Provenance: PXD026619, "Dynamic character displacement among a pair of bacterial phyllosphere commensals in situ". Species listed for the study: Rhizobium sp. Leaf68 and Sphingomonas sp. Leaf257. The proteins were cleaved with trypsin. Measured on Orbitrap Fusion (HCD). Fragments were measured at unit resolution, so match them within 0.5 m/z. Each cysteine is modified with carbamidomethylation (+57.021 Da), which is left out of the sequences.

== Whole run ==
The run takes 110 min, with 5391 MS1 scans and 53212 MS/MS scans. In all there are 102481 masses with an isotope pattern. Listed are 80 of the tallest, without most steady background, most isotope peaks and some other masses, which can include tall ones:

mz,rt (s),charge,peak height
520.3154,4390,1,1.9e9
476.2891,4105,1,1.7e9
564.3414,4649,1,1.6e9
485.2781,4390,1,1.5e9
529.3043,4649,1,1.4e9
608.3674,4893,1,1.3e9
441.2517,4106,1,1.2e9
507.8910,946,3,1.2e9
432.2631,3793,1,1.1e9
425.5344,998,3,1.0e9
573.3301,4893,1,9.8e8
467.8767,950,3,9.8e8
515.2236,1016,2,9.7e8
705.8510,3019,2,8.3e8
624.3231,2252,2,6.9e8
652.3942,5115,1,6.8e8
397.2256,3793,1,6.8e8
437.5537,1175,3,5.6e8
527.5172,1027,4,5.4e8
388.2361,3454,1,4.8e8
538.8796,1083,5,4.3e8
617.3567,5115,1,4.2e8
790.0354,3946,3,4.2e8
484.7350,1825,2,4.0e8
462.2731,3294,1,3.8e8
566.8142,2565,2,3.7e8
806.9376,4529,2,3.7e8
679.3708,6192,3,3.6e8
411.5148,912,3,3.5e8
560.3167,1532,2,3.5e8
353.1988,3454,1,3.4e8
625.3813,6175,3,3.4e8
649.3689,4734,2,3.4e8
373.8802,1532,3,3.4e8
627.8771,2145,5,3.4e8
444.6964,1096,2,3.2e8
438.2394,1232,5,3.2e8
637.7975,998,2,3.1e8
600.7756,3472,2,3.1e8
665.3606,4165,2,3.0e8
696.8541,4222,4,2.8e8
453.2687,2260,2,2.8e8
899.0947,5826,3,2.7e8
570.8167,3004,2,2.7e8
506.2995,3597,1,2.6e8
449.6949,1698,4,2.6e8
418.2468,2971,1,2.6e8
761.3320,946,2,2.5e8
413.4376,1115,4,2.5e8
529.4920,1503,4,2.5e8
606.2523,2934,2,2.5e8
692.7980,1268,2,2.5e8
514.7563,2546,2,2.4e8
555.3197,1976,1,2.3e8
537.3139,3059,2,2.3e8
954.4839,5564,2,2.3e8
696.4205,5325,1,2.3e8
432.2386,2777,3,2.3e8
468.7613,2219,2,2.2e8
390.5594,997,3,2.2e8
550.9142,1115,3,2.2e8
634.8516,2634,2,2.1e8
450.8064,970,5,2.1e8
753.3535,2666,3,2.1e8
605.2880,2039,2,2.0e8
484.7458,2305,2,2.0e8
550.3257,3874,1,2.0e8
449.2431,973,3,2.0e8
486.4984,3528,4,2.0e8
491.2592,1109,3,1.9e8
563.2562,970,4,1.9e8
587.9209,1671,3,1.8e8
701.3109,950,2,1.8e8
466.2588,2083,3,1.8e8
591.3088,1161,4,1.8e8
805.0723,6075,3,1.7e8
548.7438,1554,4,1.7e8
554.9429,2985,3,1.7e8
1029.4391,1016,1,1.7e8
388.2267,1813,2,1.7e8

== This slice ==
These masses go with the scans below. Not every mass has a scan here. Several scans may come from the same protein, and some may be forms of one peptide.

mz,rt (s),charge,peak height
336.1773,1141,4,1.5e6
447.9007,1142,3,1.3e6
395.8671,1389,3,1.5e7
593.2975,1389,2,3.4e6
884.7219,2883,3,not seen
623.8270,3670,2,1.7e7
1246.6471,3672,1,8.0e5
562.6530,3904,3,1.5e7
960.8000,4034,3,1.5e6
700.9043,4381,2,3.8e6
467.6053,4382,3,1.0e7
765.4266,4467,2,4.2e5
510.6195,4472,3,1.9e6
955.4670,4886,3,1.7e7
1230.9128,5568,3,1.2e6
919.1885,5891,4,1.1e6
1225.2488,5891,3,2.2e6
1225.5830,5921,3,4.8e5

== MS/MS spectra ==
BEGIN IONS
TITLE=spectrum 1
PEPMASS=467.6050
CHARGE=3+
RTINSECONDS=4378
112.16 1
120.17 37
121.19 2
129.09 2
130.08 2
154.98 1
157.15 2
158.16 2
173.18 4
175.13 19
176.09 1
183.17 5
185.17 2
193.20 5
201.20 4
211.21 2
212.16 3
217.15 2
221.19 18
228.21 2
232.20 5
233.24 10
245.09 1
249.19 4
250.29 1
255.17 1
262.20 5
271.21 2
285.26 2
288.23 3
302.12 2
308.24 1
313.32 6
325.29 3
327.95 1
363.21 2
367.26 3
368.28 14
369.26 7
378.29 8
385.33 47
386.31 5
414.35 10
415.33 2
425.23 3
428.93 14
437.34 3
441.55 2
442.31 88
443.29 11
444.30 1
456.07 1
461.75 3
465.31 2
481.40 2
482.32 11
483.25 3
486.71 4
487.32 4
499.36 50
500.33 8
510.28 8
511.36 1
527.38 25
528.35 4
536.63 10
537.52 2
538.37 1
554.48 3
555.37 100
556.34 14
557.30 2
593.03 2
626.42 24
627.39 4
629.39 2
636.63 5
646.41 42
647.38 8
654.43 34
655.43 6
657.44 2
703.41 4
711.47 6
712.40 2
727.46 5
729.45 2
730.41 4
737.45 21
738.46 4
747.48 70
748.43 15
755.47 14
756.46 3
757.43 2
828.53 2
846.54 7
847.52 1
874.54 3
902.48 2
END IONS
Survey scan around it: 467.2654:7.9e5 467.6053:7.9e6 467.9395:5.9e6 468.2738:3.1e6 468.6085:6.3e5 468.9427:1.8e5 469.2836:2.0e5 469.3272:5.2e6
What each peak is: 175.13 [y1], 288.23 [y2], 385.33 [y3], 193.20 [y3 2+], 499.36 [y4], 646.41 [y5], 747.48 [y6], 846.54 [y7], 313.32 [b3], 442.31 [b4], 555.37 [b5], 654.43 [b6], 755.47 [b7], 378.29 [b7 2+], 902.48 [b8], 271.21 [y2-NH3], 367.26 [y3-H2O], 368.28 [y3-NH3], 482.32 [y4-NH3], 425.23 [b4-NH3], 737.45 [b7-H2O], 285.26 [a3], 527.38 [a5], 120.17 [Imm-F], 386.31 [y3 13C], 443.29 [b4 13C], 483.25 [y4-NH3 13C], 500.33 [y4 13C], 556.34 [b5 13C], 647.38 [y5 13C], 655.43 [b6 13C], 748.43 [y6 13C], 756.46 [b7 13C], 847.52 [y7 13C]
Sequence: RGVEIVTFNPLR
Match probability: 99%
Could also be: nothing close
From: FdhF/YdeP family oxidoreductase (N4G62_17885, A0ABU5LVE4, Sphingomonas sanguinis)

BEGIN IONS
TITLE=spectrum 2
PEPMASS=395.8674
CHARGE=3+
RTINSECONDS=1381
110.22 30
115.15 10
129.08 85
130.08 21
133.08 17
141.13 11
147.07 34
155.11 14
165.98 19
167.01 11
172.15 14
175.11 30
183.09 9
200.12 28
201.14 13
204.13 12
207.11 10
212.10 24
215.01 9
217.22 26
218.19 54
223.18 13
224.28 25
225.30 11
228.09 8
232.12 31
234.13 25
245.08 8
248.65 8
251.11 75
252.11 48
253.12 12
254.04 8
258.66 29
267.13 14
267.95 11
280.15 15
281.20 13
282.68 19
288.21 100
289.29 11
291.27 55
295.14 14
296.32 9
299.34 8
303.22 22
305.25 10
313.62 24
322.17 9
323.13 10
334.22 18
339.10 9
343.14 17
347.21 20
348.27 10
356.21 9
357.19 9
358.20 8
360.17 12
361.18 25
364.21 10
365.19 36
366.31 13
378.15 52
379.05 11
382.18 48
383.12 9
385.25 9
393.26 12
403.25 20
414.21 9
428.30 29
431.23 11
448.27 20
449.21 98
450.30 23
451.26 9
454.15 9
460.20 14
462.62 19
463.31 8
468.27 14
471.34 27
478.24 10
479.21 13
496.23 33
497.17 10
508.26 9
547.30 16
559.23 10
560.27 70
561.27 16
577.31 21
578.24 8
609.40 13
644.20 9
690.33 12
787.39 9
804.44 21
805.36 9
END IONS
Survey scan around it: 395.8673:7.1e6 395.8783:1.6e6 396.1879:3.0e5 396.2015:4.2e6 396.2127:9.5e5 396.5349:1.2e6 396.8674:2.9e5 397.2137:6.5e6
What each peak is: 147.07 [y1], 218.19 [y2], 378.15 [y3], 449.21 [y4], 577.31 [y5], 690.33 [y6], 804.44 [y7], 471.34 [y8 2+], 245.08 [b2], 382.18 [b3], 496.23 [b4], 248.65 [b4 2+], 609.40 [b5], 305.25 [b5 2+], 129.08 [y1-H2O], 200.12 [y2-H2O], 431.23 [y4-H2O], 228.09 [b2-NH3], 364.21 [b3-H2O], 478.24 [b4-H2O], 479.21 [b4-NH3], 360.17 [y3-H2O or b6-H2O 2+], 379.05 [y3 13C], 383.12 [b3 13C], 450.30 [y4 13C], 497.17 [b4 13C], 578.24 [y5 13C], 805.36 [y7 13C]
Sequence: MLHNLQACAK
Match probability: 99%
Could also be: nothing close
From: FdhF/YdeP family oxidoreductase (N4G62_17885, A0ABU5LVE4, Sphingomonas sanguinis)

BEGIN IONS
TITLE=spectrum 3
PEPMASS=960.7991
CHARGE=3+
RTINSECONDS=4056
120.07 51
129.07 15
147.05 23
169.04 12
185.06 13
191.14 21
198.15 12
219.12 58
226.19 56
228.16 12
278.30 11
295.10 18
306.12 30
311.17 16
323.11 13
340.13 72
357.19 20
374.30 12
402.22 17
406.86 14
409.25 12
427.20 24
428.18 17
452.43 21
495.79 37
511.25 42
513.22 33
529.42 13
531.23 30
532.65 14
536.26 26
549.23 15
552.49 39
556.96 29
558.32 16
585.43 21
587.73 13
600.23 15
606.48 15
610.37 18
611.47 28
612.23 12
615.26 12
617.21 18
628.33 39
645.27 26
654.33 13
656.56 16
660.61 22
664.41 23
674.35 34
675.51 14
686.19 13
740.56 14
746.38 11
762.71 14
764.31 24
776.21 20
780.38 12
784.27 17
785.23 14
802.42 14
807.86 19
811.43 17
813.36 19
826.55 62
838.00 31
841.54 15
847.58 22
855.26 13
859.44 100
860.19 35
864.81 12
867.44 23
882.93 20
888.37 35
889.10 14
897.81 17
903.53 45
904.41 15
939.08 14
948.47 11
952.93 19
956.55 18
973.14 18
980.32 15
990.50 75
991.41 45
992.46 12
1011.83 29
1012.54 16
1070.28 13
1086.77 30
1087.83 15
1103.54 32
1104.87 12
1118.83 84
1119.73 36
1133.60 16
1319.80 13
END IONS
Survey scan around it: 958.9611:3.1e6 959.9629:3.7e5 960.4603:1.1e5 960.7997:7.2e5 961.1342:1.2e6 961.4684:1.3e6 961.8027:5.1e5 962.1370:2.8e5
What each peak is: 147.05 [y1], 374.30 [y3], 511.25 [y4], 674.35 [y5], 802.42 [y6], 903.53 [y7], 452.43 [y7 2+], 990.50 [y8], 495.79 [y8 2+], 1103.54 [y9], 552.49 [y9 2+], 776.21 [y14 2+], 826.55 [y15 2+], 882.93 [y16 2+], 956.55 [y17 2+], 1070.28 [y19 2+], 1118.83 [y20 2+], 859.44 [y23 3+], 888.37 [y24 3+], 219.12 [b2], 306.12 [b3], 531.23 [b5], 645.27 [b6], 129.07 [y1-H2O], 228.16 [y2-H2O], 357.19 [y3-NH3], 513.22 [b5-H2O], 191.14 [a2], 813.36 [a8], 120.07 [Imm-F], 675.51 [y5 13C], 904.41 [y7 13C], 991.41 [y8 13C]
Sequence: FASPQNPVQM(+15.99)LTGSSTDISTQYHQVK
Match probability: 99%
Could also be: nothing close
From: FdhF/YdeP family oxidoreductase (N4G62_17885, A0ABU5LVE4, Sphingomonas sanguinis)

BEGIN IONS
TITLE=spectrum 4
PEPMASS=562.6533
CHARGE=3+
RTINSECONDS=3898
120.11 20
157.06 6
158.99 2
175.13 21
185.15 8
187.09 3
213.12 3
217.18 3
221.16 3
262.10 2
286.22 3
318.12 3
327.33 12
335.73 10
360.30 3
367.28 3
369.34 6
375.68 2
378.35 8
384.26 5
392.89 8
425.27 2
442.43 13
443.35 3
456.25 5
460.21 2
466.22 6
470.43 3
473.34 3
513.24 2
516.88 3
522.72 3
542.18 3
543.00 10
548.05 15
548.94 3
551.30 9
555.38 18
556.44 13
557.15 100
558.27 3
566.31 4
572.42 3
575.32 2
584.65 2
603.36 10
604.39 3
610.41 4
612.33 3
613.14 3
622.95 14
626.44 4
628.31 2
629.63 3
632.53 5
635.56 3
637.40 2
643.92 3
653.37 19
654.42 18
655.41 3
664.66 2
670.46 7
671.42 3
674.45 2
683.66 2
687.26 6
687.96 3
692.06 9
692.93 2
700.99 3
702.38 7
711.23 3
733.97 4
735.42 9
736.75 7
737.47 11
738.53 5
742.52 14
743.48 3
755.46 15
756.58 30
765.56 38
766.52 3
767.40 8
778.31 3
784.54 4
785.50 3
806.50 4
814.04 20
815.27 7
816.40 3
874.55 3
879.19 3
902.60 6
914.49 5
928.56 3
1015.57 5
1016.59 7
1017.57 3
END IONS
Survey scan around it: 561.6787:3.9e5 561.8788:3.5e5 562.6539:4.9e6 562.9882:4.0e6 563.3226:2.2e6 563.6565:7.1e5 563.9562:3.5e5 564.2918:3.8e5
Relative to scan 1, the neutral mass is about 285.14 Da heavier. Recurring here: that scan's b5, b7, b8 and y1. Moved by the same mass, divided by the ion's charge: scan 1's y3 to 670.46 (y5 here), y3 2+ to 335.73 (y5 2+ here), y4 to 784.54 (y6 here).
What each peak is: 175.13 [y1], 460.21 [y3], 670.46 [y5], 335.73 [y5 2+], 784.54 [y6], 392.89 [y6 2+], 566.31 [y9 2+], 622.95 [y10 2+], 765.56 [y13 2+], 555.38 [b5], 755.46 [b7], 902.60 [b8], 1016.59 [b9], 692.06 [b12 2+], 286.22 [y2-H2O], 653.37 [y5-NH3], 425.27 [b4-NH3], 637.40 [b6-NH3], 756.58 [b13 2+ or y13-H2O 2+], 120.11 [Imm-F], 671.42 [y5 13C], 1017.57 [b9 13C]
Sequence: RGVEIVTFNPLRER
Match probability: 99%
Could also be: nothing close
From: FdhF/YdeP family oxidoreductase (N4G62_17885, A0ABU5LVE4, Sphingomonas sanguinis)

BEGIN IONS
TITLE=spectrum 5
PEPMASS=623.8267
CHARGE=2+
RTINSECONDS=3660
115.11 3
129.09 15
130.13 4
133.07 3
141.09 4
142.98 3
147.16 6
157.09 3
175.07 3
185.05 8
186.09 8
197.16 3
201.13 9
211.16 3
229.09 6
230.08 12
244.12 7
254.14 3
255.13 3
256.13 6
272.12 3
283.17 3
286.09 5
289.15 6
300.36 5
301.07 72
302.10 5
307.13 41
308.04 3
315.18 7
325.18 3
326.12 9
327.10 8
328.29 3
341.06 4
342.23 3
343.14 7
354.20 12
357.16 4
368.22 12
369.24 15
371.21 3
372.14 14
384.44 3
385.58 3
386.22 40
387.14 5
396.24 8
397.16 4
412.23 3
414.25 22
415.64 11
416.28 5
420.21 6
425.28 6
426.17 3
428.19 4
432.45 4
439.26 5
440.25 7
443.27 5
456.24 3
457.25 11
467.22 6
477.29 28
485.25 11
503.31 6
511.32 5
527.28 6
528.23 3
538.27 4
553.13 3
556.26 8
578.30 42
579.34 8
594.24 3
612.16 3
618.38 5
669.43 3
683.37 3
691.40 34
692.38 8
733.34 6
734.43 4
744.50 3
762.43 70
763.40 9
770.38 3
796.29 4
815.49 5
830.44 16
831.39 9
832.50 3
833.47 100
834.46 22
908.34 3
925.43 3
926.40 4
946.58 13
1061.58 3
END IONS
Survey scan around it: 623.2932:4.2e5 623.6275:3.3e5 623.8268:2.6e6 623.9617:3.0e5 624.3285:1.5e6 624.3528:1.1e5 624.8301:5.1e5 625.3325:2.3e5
What each peak is: 147.16 [y1], 307.13 [y2], 420.21 [y3], 477.29 [y4], 578.30 [y5], 691.40 [y6], 762.43 [y7], 833.47 [y8], 946.58 [y9], 1061.58 [y10], 129.09 [b2], 301.07 [b4], 414.25 [b5], 485.25 [b6], 556.26 [b7], 669.43 [b8], 770.38 [b9], 289.15 [y2-H2O], 744.50 [y7-H2O], 815.49 [y8-H2O], 283.17 [b4-H2O], 396.24 [b5-H2O], 467.22 [b6-H2O], 538.27 [b7-H2O], 386.22 [a5], 457.25 [a6], 579.34 [y5 13C], 692.38 [y6 13C], 763.40 [y7 13C], 834.46 [y8 13C]
Sequence: AGGDIAALTGICK
Match probability: 99%
Could also be: nothing close
From: FdhF/YdeP family oxidoreductase (N4G62_17885, A0ABU5LVE4, Sphingomonas sanguinis)

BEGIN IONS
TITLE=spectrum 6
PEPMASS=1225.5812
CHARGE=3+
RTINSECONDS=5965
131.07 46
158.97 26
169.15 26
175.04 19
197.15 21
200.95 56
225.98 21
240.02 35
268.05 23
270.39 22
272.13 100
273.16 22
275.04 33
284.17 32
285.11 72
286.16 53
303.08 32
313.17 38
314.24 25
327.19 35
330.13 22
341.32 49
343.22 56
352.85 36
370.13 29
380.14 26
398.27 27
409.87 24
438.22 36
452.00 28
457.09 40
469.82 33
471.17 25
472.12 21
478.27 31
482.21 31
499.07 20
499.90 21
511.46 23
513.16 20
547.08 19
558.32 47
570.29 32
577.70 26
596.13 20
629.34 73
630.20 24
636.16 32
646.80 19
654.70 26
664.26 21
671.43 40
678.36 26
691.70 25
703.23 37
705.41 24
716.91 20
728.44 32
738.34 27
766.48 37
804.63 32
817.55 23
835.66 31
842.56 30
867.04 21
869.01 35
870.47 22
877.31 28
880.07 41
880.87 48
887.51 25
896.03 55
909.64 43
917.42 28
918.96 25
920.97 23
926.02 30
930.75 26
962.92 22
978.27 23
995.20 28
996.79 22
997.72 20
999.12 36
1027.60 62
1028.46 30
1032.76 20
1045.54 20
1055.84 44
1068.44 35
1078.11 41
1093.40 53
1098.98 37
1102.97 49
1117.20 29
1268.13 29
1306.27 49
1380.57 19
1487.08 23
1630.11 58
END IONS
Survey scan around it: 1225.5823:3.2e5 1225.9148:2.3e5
What each peak is: 175.04 [y1], 343.22 [y3], 558.32 [y5], 629.34 [y6], 728.44 [y7], 842.56 [y8], 1027.60 [y10], 1055.84 [y19 2+], 1630.11 [y29 2+], 158.97 [b2], 398.27 [b5-H2O], 131.07 [a2], 272.13 [y2 or b3], 630.20 [y6 13C], 1028.46 [y10 13C]
Sequence: SAIGSPVATIQMEDYDKCDAIFSFGQNVATNAPR selected as M+1
Match probability: 85%
Could also be: none of these 15%
From: FdhF/YdeP family oxidoreductase (N4G62_17885, A0ABU5LVE4, Sphingomonas sanguinis)

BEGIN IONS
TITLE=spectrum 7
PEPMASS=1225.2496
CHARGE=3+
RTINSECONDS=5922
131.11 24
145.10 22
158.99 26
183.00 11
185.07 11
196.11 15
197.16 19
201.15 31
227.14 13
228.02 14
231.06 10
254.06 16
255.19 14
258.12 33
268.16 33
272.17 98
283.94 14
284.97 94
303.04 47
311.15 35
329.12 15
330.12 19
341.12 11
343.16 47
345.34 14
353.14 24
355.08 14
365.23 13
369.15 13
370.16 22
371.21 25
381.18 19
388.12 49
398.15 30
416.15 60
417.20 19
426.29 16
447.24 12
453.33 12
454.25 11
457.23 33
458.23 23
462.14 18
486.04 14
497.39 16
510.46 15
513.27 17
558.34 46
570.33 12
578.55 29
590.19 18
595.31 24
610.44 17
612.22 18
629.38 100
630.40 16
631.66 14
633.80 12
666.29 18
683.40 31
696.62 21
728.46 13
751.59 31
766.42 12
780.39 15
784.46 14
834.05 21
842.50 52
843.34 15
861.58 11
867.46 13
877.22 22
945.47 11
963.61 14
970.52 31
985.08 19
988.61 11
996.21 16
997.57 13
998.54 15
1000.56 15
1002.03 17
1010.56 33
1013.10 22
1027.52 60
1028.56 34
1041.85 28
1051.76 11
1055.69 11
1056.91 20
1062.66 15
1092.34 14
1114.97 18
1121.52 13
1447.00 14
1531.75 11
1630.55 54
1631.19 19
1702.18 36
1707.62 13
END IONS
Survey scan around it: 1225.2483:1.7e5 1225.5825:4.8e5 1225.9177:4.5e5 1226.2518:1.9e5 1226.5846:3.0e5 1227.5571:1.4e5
What each peak is: 343.16 [y3], 457.23 [y4], 558.34 [y5], 629.38 [y6], 728.46 [y7], 842.50 [y8], 970.52 [y9], 1027.52 [y10], 998.54 [y18 2+], 1531.75 [y27 2+], 158.99 [b2], 329.12 [b4], 416.15 [b5], 513.27 [b6], 683.40 [b8], 784.46 [b9], 1010.56 [y10-NH3], 311.15 [b4-H2O], 398.15 [b5-H2O], 766.42 [b9-H2O], 131.11 [a2], 997.57 [a11], 272.17 [y2 or b3], 1702.18 [y31 2+ or b32 2+], 417.20 [b5 13C], 630.40 [y6 13C], 843.34 [y8 13C], 1028.56 [y10 13C]
Sequence: SAIGSPVATIQMEDYDKCDAIFSFGQNVATNAPR
Match probability: 99%
Could also be: nothing close
From: FdhF/YdeP family oxidoreductase (N4G62_17885, A0ABU5LVE4, Sphingomonas sanguinis)

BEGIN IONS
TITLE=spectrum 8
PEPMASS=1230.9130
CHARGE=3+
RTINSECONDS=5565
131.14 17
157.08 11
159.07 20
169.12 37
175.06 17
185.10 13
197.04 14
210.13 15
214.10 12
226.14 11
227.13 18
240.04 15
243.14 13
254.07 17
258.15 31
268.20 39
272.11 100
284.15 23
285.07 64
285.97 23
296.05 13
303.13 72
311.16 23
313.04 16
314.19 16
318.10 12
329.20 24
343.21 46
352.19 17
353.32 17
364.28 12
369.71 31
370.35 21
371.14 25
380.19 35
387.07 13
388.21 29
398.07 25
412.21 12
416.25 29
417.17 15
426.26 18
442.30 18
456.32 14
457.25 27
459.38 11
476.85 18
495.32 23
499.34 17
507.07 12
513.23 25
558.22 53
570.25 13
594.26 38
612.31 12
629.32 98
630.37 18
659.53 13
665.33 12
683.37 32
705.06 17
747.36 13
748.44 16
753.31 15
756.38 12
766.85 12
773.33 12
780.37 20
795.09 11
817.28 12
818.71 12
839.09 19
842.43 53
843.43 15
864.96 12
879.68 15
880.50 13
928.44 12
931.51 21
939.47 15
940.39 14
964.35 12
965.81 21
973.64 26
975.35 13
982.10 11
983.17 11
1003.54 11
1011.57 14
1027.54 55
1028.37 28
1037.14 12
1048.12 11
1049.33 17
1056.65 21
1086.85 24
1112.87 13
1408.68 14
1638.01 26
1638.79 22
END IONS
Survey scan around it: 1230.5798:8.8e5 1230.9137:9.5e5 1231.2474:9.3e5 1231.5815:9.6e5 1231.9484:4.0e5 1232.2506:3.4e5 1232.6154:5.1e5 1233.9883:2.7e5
What each peak is: 175.06 [y1], 343.21 [y3], 457.25 [y4], 558.22 [y5], 629.32 [y6], 842.43 [y8], 1027.54 [y10], 1408.68 [y13], 1638.01 [y29 2+], 159.07 [b2], 329.20 [b4], 416.25 [b5], 513.23 [b6], 612.31 [b7], 683.37 [b8], 157.08 [y1-H2O], 311.16 [b4-H2O], 594.26 [b7-H2O], 665.33 [b8-H2O], 131.14 [a2], 388.21 [a5], 756.38 [a9], 254.07 [b3-H2O or y2-H2O], 272.11 [y2 or b3], 630.37 [y6 13C], 843.43 [y8 13C], 1028.37 [y10 13C]
Sequence: SAIGSPVATIQM(+15.99)EDYDKCDAIFSFGQNVATNAPR selected as M+1
Match probability: 98%
Could also be: nothing close
From: FdhF/YdeP family oxidoreductase (N4G62_17885, A0ABU5LVE4, Sphingomonas sanguinis)

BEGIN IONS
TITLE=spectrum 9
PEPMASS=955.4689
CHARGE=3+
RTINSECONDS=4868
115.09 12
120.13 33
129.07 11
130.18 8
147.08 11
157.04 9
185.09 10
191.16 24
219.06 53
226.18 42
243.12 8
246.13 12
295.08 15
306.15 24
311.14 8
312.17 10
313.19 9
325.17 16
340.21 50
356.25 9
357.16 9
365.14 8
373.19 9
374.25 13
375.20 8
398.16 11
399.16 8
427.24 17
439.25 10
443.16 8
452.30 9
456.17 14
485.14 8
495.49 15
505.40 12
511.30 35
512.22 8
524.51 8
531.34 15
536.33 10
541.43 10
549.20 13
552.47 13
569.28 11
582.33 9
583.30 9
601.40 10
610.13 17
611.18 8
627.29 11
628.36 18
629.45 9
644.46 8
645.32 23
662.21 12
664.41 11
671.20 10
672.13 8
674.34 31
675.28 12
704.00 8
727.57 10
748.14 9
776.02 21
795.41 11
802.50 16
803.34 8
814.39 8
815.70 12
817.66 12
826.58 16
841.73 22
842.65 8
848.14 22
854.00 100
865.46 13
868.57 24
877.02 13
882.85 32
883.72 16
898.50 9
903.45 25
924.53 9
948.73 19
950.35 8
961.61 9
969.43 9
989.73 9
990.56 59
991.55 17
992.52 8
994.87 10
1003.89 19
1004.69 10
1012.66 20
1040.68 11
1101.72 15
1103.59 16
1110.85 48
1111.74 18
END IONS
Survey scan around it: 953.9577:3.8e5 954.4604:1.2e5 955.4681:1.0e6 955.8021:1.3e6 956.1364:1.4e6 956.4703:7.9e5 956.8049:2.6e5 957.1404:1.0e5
Compared with scan 3, this peptide measures about 15.99 Da lighter. The peaks in common include scan 3's y5, y6, y7, y8, y9, y9 2+, y14 2+ and y15 2+. Moved by the same mass, divided by the ion's charge: that scan's y17 2+ to 948.73, y20 2+ to 1110.85, y23 3+ to 854.00.
What each peak is: 147.08 [y1], 246.13 [y2], 374.25 [y3], 511.30 [y4], 674.34 [y5], 802.50 [y6], 903.45 [y7], 990.56 [y8], 1103.59 [y9], 552.47 [y9 2+], 704.00 [y12 2+], 776.02 [y14 2+], 826.58 [y15 2+], 948.73 [y17 2+], 1012.66 [y18 2+], 1110.85 [y20 2+], 854.00 [y23 3+], 219.06 [b2], 306.15 [b3], 531.34 [b5], 645.32 [b6], 969.43 [b9], 129.07 [y1-H2O], 356.25 [y3-H2O], 627.29 [b6-H2O], 191.16 [a2], 882.85 [y16 2+ or y24 3+], 120.13 [Imm-F], 512.22 [y4 13C], 675.28 [y5 13C], 803.34 [y6 13C], 991.55 [y8 13C]
Sequence: FASPQNPVQMLTGSSTDISTQYHQVK
Match probability: 99%
Could also be: nothing close
From: FdhF/YdeP family oxidoreductase (N4G62_17885, A0ABU5LVE4, Sphingomonas sanguinis)

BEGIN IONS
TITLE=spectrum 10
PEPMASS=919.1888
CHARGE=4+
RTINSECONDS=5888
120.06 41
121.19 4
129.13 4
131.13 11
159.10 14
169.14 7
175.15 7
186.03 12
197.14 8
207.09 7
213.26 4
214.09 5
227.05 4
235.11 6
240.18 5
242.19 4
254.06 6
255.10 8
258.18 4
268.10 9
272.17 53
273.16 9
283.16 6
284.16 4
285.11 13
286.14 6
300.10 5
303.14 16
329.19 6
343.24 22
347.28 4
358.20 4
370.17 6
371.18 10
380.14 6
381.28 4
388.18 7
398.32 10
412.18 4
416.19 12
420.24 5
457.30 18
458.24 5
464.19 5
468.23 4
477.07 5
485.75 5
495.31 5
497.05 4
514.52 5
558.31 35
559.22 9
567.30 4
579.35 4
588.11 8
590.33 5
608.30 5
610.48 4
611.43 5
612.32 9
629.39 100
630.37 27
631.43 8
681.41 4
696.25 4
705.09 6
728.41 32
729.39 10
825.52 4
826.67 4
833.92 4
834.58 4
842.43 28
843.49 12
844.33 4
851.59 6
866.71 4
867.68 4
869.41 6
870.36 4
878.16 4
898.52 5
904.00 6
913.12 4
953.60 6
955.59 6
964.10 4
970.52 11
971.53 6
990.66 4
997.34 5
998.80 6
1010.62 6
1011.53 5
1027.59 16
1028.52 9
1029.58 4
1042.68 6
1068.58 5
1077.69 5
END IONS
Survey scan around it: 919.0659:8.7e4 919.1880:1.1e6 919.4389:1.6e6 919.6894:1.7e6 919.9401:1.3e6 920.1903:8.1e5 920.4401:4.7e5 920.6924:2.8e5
Same neutral mass as scan 7, in a different charge state. Shared peaks include that scan's y3, y4, y5, y6, y7, y8, y9 and y10.
What each peak is: 175.15 [y1], 343.24 [y3], 457.30 [y4], 558.31 [y5], 629.39 [y6], 728.41 [y7], 842.43 [y8], 970.52 [y9], 1027.59 [y10], 588.11 [y11 2+], 159.10 [b2], 329.19 [b4], 416.19 [b5], 612.32 [b7], 495.31 [b6-H2O], 131.13 [a2], 272.17 [y2 or b3], 120.06 [Imm-F], 458.24 [y4 13C], 559.22 [y5 13C], 630.37 [y6 13C], 729.39 [y7 13C], 843.49 [y8 13C], 971.53 [y9 13C], 1028.52 [y10 13C]
Sequence: SAIGSPVATIQMEDYDKCDAIFSFGQNVATNAPR
Match probability: 99%
Could also be: nothing close
From: FdhF/YdeP family oxidoreductase (N4G62_17885, A0ABU5LVE4, Sphingomonas sanguinis)

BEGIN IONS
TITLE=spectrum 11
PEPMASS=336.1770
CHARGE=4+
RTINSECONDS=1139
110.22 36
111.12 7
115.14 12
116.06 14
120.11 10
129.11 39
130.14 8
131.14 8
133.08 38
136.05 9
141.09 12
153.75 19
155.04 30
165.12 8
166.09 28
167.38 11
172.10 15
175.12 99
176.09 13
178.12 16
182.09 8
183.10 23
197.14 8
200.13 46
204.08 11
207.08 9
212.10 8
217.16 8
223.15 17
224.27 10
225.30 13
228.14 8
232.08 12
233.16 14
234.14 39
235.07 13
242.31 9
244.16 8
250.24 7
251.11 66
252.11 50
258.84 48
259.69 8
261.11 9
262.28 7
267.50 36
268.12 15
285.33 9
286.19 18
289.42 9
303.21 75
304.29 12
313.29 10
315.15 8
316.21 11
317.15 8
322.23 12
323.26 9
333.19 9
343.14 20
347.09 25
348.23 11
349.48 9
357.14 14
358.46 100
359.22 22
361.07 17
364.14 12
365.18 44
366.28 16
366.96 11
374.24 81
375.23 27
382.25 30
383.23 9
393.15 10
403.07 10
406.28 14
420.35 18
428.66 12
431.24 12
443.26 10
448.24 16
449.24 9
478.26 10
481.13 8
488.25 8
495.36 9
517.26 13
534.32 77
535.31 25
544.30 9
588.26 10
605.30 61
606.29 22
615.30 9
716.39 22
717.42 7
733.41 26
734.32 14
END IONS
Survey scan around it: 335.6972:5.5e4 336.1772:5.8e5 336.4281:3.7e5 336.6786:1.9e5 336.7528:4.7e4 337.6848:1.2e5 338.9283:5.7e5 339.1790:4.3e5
Compared with scan 2, this peptide measures about 156.10 Da heavier. Shared peaks include scan 2's b3. Shifted by that mass: that scan's y1 to 303.21 (y2 here), y2 to 374.24 (y3 here), y3 to 534.32 (y4 here), y4 to 605.30 (y5 here), y5 to 733.41 (y6 here).
What each peak is: 175.12 [y1], 303.21 [y2], 374.24 [y3], 534.32 [y4], 605.30 [y5], 733.41 [y6], 382.25 [b3], 286.19 [y2-NH3], 517.26 [y4-NH3], 228.14 [b2-NH3], 364.14 [b3-H2O], 478.26 [b4-H2O], 217.16 [a2], 110.22 [Imm-H], 375.23 [y3 13C], 383.23 [b3 13C], 535.31 [y4 13C], 606.29 [y5 13C], 734.32 [y6 13C]
Sequence: MLHNLQACAKR
Match probability: 98%
Could also be: nothing close
From: FdhF/YdeP family oxidoreductase (N4G62_17885, A0ABU5LVE4, Sphingomonas sanguinis)

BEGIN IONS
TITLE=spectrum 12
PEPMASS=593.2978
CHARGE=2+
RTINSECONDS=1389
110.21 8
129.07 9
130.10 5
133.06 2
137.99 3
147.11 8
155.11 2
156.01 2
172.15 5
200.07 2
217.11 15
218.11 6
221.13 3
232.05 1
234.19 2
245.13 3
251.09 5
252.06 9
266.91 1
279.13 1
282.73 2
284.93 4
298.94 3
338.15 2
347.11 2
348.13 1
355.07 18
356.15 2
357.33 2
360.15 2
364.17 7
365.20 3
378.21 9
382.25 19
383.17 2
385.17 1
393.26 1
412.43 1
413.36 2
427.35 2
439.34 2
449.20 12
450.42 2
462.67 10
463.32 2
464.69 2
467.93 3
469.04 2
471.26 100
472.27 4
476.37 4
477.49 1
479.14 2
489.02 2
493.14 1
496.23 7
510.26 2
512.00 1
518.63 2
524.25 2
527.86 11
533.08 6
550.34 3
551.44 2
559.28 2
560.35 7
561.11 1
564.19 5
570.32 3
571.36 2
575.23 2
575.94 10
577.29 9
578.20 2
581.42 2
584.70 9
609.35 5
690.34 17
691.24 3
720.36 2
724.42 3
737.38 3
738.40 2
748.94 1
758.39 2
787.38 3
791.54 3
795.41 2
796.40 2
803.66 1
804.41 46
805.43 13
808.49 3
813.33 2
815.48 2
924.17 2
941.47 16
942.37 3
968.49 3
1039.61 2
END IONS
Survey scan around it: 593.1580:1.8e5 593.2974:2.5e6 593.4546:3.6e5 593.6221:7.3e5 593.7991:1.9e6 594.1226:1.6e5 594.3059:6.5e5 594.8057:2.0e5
The same neutral mass as scan 2, in a different charge state and at about the same time. The peaks in common include that scan's y1, y2, y3, y4, y5, y6, y7 and y8 2+.
What each peak is: 147.11 [y1], 218.11 [y2], 378.21 [y3], 449.20 [y4], 577.29 [y5], 690.34 [y6], 804.41 [y7], 941.47 [y8], 471.26 [y8 2+], 527.86 [y9 2+], 245.13 [b2], 382.25 [b3], 496.23 [b4], 609.35 [b5], 737.38 [b6], 808.49 [b7], 968.49 [b8], 129.07 [y1-H2O], 200.07 [y2-H2O], 559.28 [y5-H2O], 560.35 [y5-NH3], 787.38 [y7-NH3], 364.17 [b3-H2O], 720.36 [b6-NH3], 217.11 [a2], 110.21 [Imm-H], 383.17 [b3 13C], 578.20 [y5 13C], 691.24 [y6 13C], 738.40 [b6 13C], 805.43 [y7 13C], 942.37 [y8 13C]
Sequence: MLHNLQACAK
Match probability: 99%
Could also be: nothing close
From: FdhF/YdeP family oxidoreductase (N4G62_17885, A0ABU5LVE4, Sphingomonas sanguinis)

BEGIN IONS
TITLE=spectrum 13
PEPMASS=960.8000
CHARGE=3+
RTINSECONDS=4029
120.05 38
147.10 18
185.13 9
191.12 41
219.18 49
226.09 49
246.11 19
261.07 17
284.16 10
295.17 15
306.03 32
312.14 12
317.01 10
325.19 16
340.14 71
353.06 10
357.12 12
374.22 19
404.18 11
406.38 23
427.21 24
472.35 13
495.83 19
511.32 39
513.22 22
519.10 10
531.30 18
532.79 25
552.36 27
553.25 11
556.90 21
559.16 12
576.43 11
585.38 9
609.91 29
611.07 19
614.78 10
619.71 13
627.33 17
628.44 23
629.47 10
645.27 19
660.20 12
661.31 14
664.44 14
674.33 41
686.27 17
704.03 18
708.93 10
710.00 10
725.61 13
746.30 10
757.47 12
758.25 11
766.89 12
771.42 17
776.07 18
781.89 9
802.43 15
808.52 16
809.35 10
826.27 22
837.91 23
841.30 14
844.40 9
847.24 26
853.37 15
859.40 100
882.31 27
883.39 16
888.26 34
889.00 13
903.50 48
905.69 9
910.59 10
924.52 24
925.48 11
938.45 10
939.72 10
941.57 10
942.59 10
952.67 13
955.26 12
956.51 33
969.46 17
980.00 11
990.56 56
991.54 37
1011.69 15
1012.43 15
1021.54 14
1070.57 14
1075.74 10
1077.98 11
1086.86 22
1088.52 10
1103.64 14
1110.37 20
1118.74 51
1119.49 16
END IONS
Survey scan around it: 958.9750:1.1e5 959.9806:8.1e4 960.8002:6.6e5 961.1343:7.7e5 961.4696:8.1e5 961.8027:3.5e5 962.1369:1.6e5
The same precursor as scan 3 and at about the same time. Recurring here: scan 3's y7, y8, y9, y14 2+, y17 2+, y20 2+, y23 3+ and y24 3+.
What each peak is: 147.10 [y1], 246.11 [y2], 374.22 [y3], 511.32 [y4], 674.33 [y5], 802.43 [y6], 903.50 [y7], 990.56 [y8], 1103.64 [y9], 704.03 [y12 2+], 776.07 [y14 2+], 956.51 [y17 2+], 1118.74 [y20 2+], 859.40 [y23 3+], 888.26 [y24 3+], 219.18 [b2], 306.03 [b3], 531.30 [b5], 645.27 [b6], 969.46 [b9], 513.22 [b5-H2O], 627.33 [b6-H2O], 191.12 [a2], 120.05 [Imm-F], 991.54 [y8 13C]
Sequence: FASPQNPVQM(+15.99)LTGSSTDISTQYHQVK
Match probability: 99%
Could also be: nothing close
From: FdhF/YdeP family oxidoreductase (N4G62_17885, A0ABU5LVE4, Sphingomonas sanguinis)

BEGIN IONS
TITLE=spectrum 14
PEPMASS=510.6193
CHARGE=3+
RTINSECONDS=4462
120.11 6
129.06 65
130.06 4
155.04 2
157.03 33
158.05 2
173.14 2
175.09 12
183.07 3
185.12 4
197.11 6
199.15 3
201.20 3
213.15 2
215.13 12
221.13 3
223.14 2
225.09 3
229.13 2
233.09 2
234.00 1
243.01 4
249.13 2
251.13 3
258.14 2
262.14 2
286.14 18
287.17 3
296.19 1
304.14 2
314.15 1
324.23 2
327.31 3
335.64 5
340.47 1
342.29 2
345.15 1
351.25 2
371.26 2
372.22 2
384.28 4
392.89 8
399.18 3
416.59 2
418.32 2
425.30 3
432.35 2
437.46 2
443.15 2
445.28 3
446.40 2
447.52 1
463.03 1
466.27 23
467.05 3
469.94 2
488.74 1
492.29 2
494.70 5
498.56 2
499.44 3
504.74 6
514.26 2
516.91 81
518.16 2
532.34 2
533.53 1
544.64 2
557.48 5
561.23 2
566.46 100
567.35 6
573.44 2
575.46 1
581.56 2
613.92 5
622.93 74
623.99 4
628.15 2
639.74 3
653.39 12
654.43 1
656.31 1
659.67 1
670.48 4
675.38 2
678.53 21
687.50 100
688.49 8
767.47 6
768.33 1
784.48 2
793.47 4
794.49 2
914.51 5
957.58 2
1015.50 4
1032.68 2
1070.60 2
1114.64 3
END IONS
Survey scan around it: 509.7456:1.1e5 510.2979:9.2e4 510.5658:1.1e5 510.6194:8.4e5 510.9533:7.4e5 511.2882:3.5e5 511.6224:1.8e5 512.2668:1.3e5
Against scan 4, this peptide measures about 156.10 Da lighter. The peaks in common include scan 4's y1, y5, y6, y6 2+, y9 2+ and y10 2+. Moved by the same mass, divided by the ion's charge: that scan's b5 to 399.18 (b4 here), y3 to 304.14 (y2 here), y13 2+ to 687.50 (y11 2+ here).
What each peak is: 175.09 [y1], 304.14 [y2], 573.44 [y4], 670.48 [y5], 784.48 [y6], 392.89 [y6 2+], 466.27 [y7 2+], 516.91 [y8 2+], 566.46 [y9 2+], 622.93 [y10 2+], 687.50 [y11 2+], 157.03 [b2], 286.14 [b3], 399.18 [b4], 957.58 [b9], 653.39 [y5-NH3], 129.06 [a2], 678.53 [b12 2+ or y11-H2O 2+], 120.11 [Imm-F], 654.43 [y5-NH3 13C]
Sequence: GVEIVTFNPLRER
Match probability: 99%
Could also be: nothing close
From: FdhF/YdeP family oxidoreductase (N4G62_17885, A0ABU5LVE4, Sphingomonas sanguinis)

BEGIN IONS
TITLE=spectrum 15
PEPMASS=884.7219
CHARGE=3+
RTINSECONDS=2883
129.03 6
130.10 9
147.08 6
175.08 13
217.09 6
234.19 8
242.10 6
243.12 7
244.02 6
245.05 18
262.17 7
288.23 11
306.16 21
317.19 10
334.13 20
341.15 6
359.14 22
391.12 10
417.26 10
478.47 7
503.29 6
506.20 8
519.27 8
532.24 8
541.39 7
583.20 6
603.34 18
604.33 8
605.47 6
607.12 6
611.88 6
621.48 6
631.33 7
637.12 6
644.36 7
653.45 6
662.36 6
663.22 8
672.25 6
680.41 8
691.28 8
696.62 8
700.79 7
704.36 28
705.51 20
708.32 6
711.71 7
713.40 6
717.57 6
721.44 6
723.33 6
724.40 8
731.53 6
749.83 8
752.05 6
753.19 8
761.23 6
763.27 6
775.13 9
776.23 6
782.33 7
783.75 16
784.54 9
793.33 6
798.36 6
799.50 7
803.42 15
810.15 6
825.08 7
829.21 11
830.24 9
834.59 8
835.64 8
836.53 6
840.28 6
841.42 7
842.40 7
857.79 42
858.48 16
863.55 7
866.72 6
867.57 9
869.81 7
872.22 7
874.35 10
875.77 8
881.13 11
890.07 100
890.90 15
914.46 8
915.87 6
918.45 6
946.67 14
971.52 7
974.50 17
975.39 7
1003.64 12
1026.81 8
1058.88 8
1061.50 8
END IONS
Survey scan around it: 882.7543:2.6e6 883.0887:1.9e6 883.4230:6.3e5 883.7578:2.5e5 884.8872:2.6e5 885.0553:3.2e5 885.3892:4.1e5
What each peak is: 147.08 [y1], 317.19 [y3], 503.29 [y5], 604.33 [y6], 783.75 [y14 2+], 890.07 [y16 2+], 946.67 [y17 2+], 1003.64 [y18 2+], 334.13 [b2], 391.12 [b3], 519.27 [b4], 874.35 [b7], 974.50 [b16 2+], 130.10 [y1-NH3], 306.16 [a2]
Sequence: M(+15.99)WGQQNLPDSSNM(+15.99)CHETTSVGLK
Match probability: 98%
Could also be: nothing close
From: FdhF/YdeP family oxidoreductase (N4G62_17885, A0ABU5LVE4, Sphingomonas sanguinis)

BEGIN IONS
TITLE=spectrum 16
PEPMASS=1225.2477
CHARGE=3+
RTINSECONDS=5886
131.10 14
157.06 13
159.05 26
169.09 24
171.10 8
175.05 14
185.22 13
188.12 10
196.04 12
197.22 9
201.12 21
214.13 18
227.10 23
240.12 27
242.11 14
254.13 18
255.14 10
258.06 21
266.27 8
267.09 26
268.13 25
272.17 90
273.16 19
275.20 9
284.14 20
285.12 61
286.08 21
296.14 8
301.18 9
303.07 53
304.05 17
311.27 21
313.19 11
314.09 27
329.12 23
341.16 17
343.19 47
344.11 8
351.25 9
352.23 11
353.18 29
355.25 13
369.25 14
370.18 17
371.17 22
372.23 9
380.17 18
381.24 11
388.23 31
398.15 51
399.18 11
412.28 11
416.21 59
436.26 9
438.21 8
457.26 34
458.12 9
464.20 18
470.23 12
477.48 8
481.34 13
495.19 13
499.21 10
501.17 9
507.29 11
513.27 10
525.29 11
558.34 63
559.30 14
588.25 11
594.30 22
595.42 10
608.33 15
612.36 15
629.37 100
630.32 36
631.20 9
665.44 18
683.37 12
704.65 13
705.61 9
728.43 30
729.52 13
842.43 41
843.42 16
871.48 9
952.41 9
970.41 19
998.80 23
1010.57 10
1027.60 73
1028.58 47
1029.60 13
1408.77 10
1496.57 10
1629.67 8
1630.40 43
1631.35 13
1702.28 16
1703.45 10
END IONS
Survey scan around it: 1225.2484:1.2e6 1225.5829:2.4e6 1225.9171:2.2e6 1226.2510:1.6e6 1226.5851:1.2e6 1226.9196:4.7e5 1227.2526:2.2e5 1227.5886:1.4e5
The same neutral mass as scan 10, in a different charge state and at about the same time. Shared peaks include that scan's y3, y4, y5, y6, y7, y8, y9 and y10.
What each peak is: 175.05 [y1], 343.19 [y3], 457.26 [y4], 558.34 [y5], 629.37 [y6], 728.43 [y7], 842.43 [y8], 970.41 [y9], 1027.60 [y10], 1408.77 [y13], 998.80 [y18 2+], 1629.67 [y29 2+], 159.05 [b2], 329.12 [b4], 416.21 [b5], 513.27 [b6], 612.36 [b7], 683.37 [b8], 398.15 [b5-H2O], 594.30 [b7-H2O], 131.10 [a2], 301.18 [a4], 388.23 [a5], 254.13 [b3-H2O or y2-H2O], 272.17 [y2 or b3], 1702.28 [y31 2+ or b32 2+], 399.18 [b5-H2O 13C], 458.12 [y4 13C], 559.30 [y5 13C], 595.42 [b7-H2O 13C], 630.32 [y6 13C], 729.52 [y7 13C], 843.42 [y8 13C], 1028.58 [y10 13C]
Sequence: SAIGSPVATIQMEDYDKCDAIFSFGQNVATNAPR
Match probability: 99%
Could also be: nothing close
From: FdhF/YdeP family oxidoreductase (N4G62_17885, A0ABU5LVE4, Sphingomonas sanguinis)

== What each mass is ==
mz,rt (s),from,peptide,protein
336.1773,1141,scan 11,MLHNLQACAKR,FdhF/YdeP family oxidoreductase (A0ABU5LVE4)
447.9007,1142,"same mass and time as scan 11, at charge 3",MLHNLQACAKR,FdhF/YdeP family oxidoreductase (A0ABU5LVE4)
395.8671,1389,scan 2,MLHNLQACAK,FdhF/YdeP family oxidoreductase (A0ABU5LVE4)
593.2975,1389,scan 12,MLHNLQACAK,FdhF/YdeP family oxidoreductase (A0ABU5LVE4)
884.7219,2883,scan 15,M(+15.99)WGQQNLPDSSNM(+15.99)CHETTSVGLK,FdhF/YdeP family oxidoreductase (A0ABU5LVE4)
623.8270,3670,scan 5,AGGDIAALTGICK,FdhF/YdeP family oxidoreductase (A0ABU5LVE4)
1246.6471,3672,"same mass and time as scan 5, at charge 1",AGGDIAALTGICK,FdhF/YdeP family oxidoreductase (A0ABU5LVE4)
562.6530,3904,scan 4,RGVEIVTFNPLRER,FdhF/YdeP family oxidoreductase (A0ABU5LVE4)
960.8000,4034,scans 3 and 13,FASPQNPVQM(+15.99)LTGSSTDISTQYHQVK,FdhF/YdeP family oxidoreductase (A0ABU5LVE4)
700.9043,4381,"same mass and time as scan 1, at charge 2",RGVEIVTFNPLR,FdhF/YdeP family oxidoreductase (A0ABU5LVE4)
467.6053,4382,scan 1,RGVEIVTFNPLR,FdhF/YdeP family oxidoreductase (A0ABU5LVE4)
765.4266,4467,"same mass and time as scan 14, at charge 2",GVEIVTFNPLRER,FdhF/YdeP family oxidoreductase (A0ABU5LVE4)
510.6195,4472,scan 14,GVEIVTFNPLRER,FdhF/YdeP family oxidoreductase (A0ABU5LVE4)
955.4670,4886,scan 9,FASPQNPVQMLTGSSTDISTQYHQVK,FdhF/YdeP family oxidoreductase (A0ABU5LVE4)
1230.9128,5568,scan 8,SAIGSPVATIQM(+15.99)EDYDKCDAIFSFGQNVATNAPR selected as M+1,FdhF/YdeP family oxidoreductase (A0ABU5LVE4)
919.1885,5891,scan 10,SAIGSPVATIQMEDYDKCDAIFSFGQNVATNAPR,FdhF/YdeP family oxidoreductase (A0ABU5LVE4)
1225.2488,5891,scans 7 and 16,SAIGSPVATIQMEDYDKCDAIFSFGQNVATNAPR,FdhF/YdeP family oxidoreductase (A0ABU5LVE4)
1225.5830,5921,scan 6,SAIGSPVATIQMEDYDKCDAIFSFGQNVATNAPR selected as M+1,FdhF/YdeP family oxidoreductase (A0ABU5LVE4)

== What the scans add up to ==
- Scans 1, 2, 3, 4, 5, 6, 7, 8, 9, 10, 11, 12, 13, 14, 15 and 16: 9 peptides of FdhF/YdeP family oxidoreductase (N4G62_17885, A0ABU5LVE4, Sphingomonas sanguinis). These scans cover residues 172-252 and 257-295 of its 762 residues.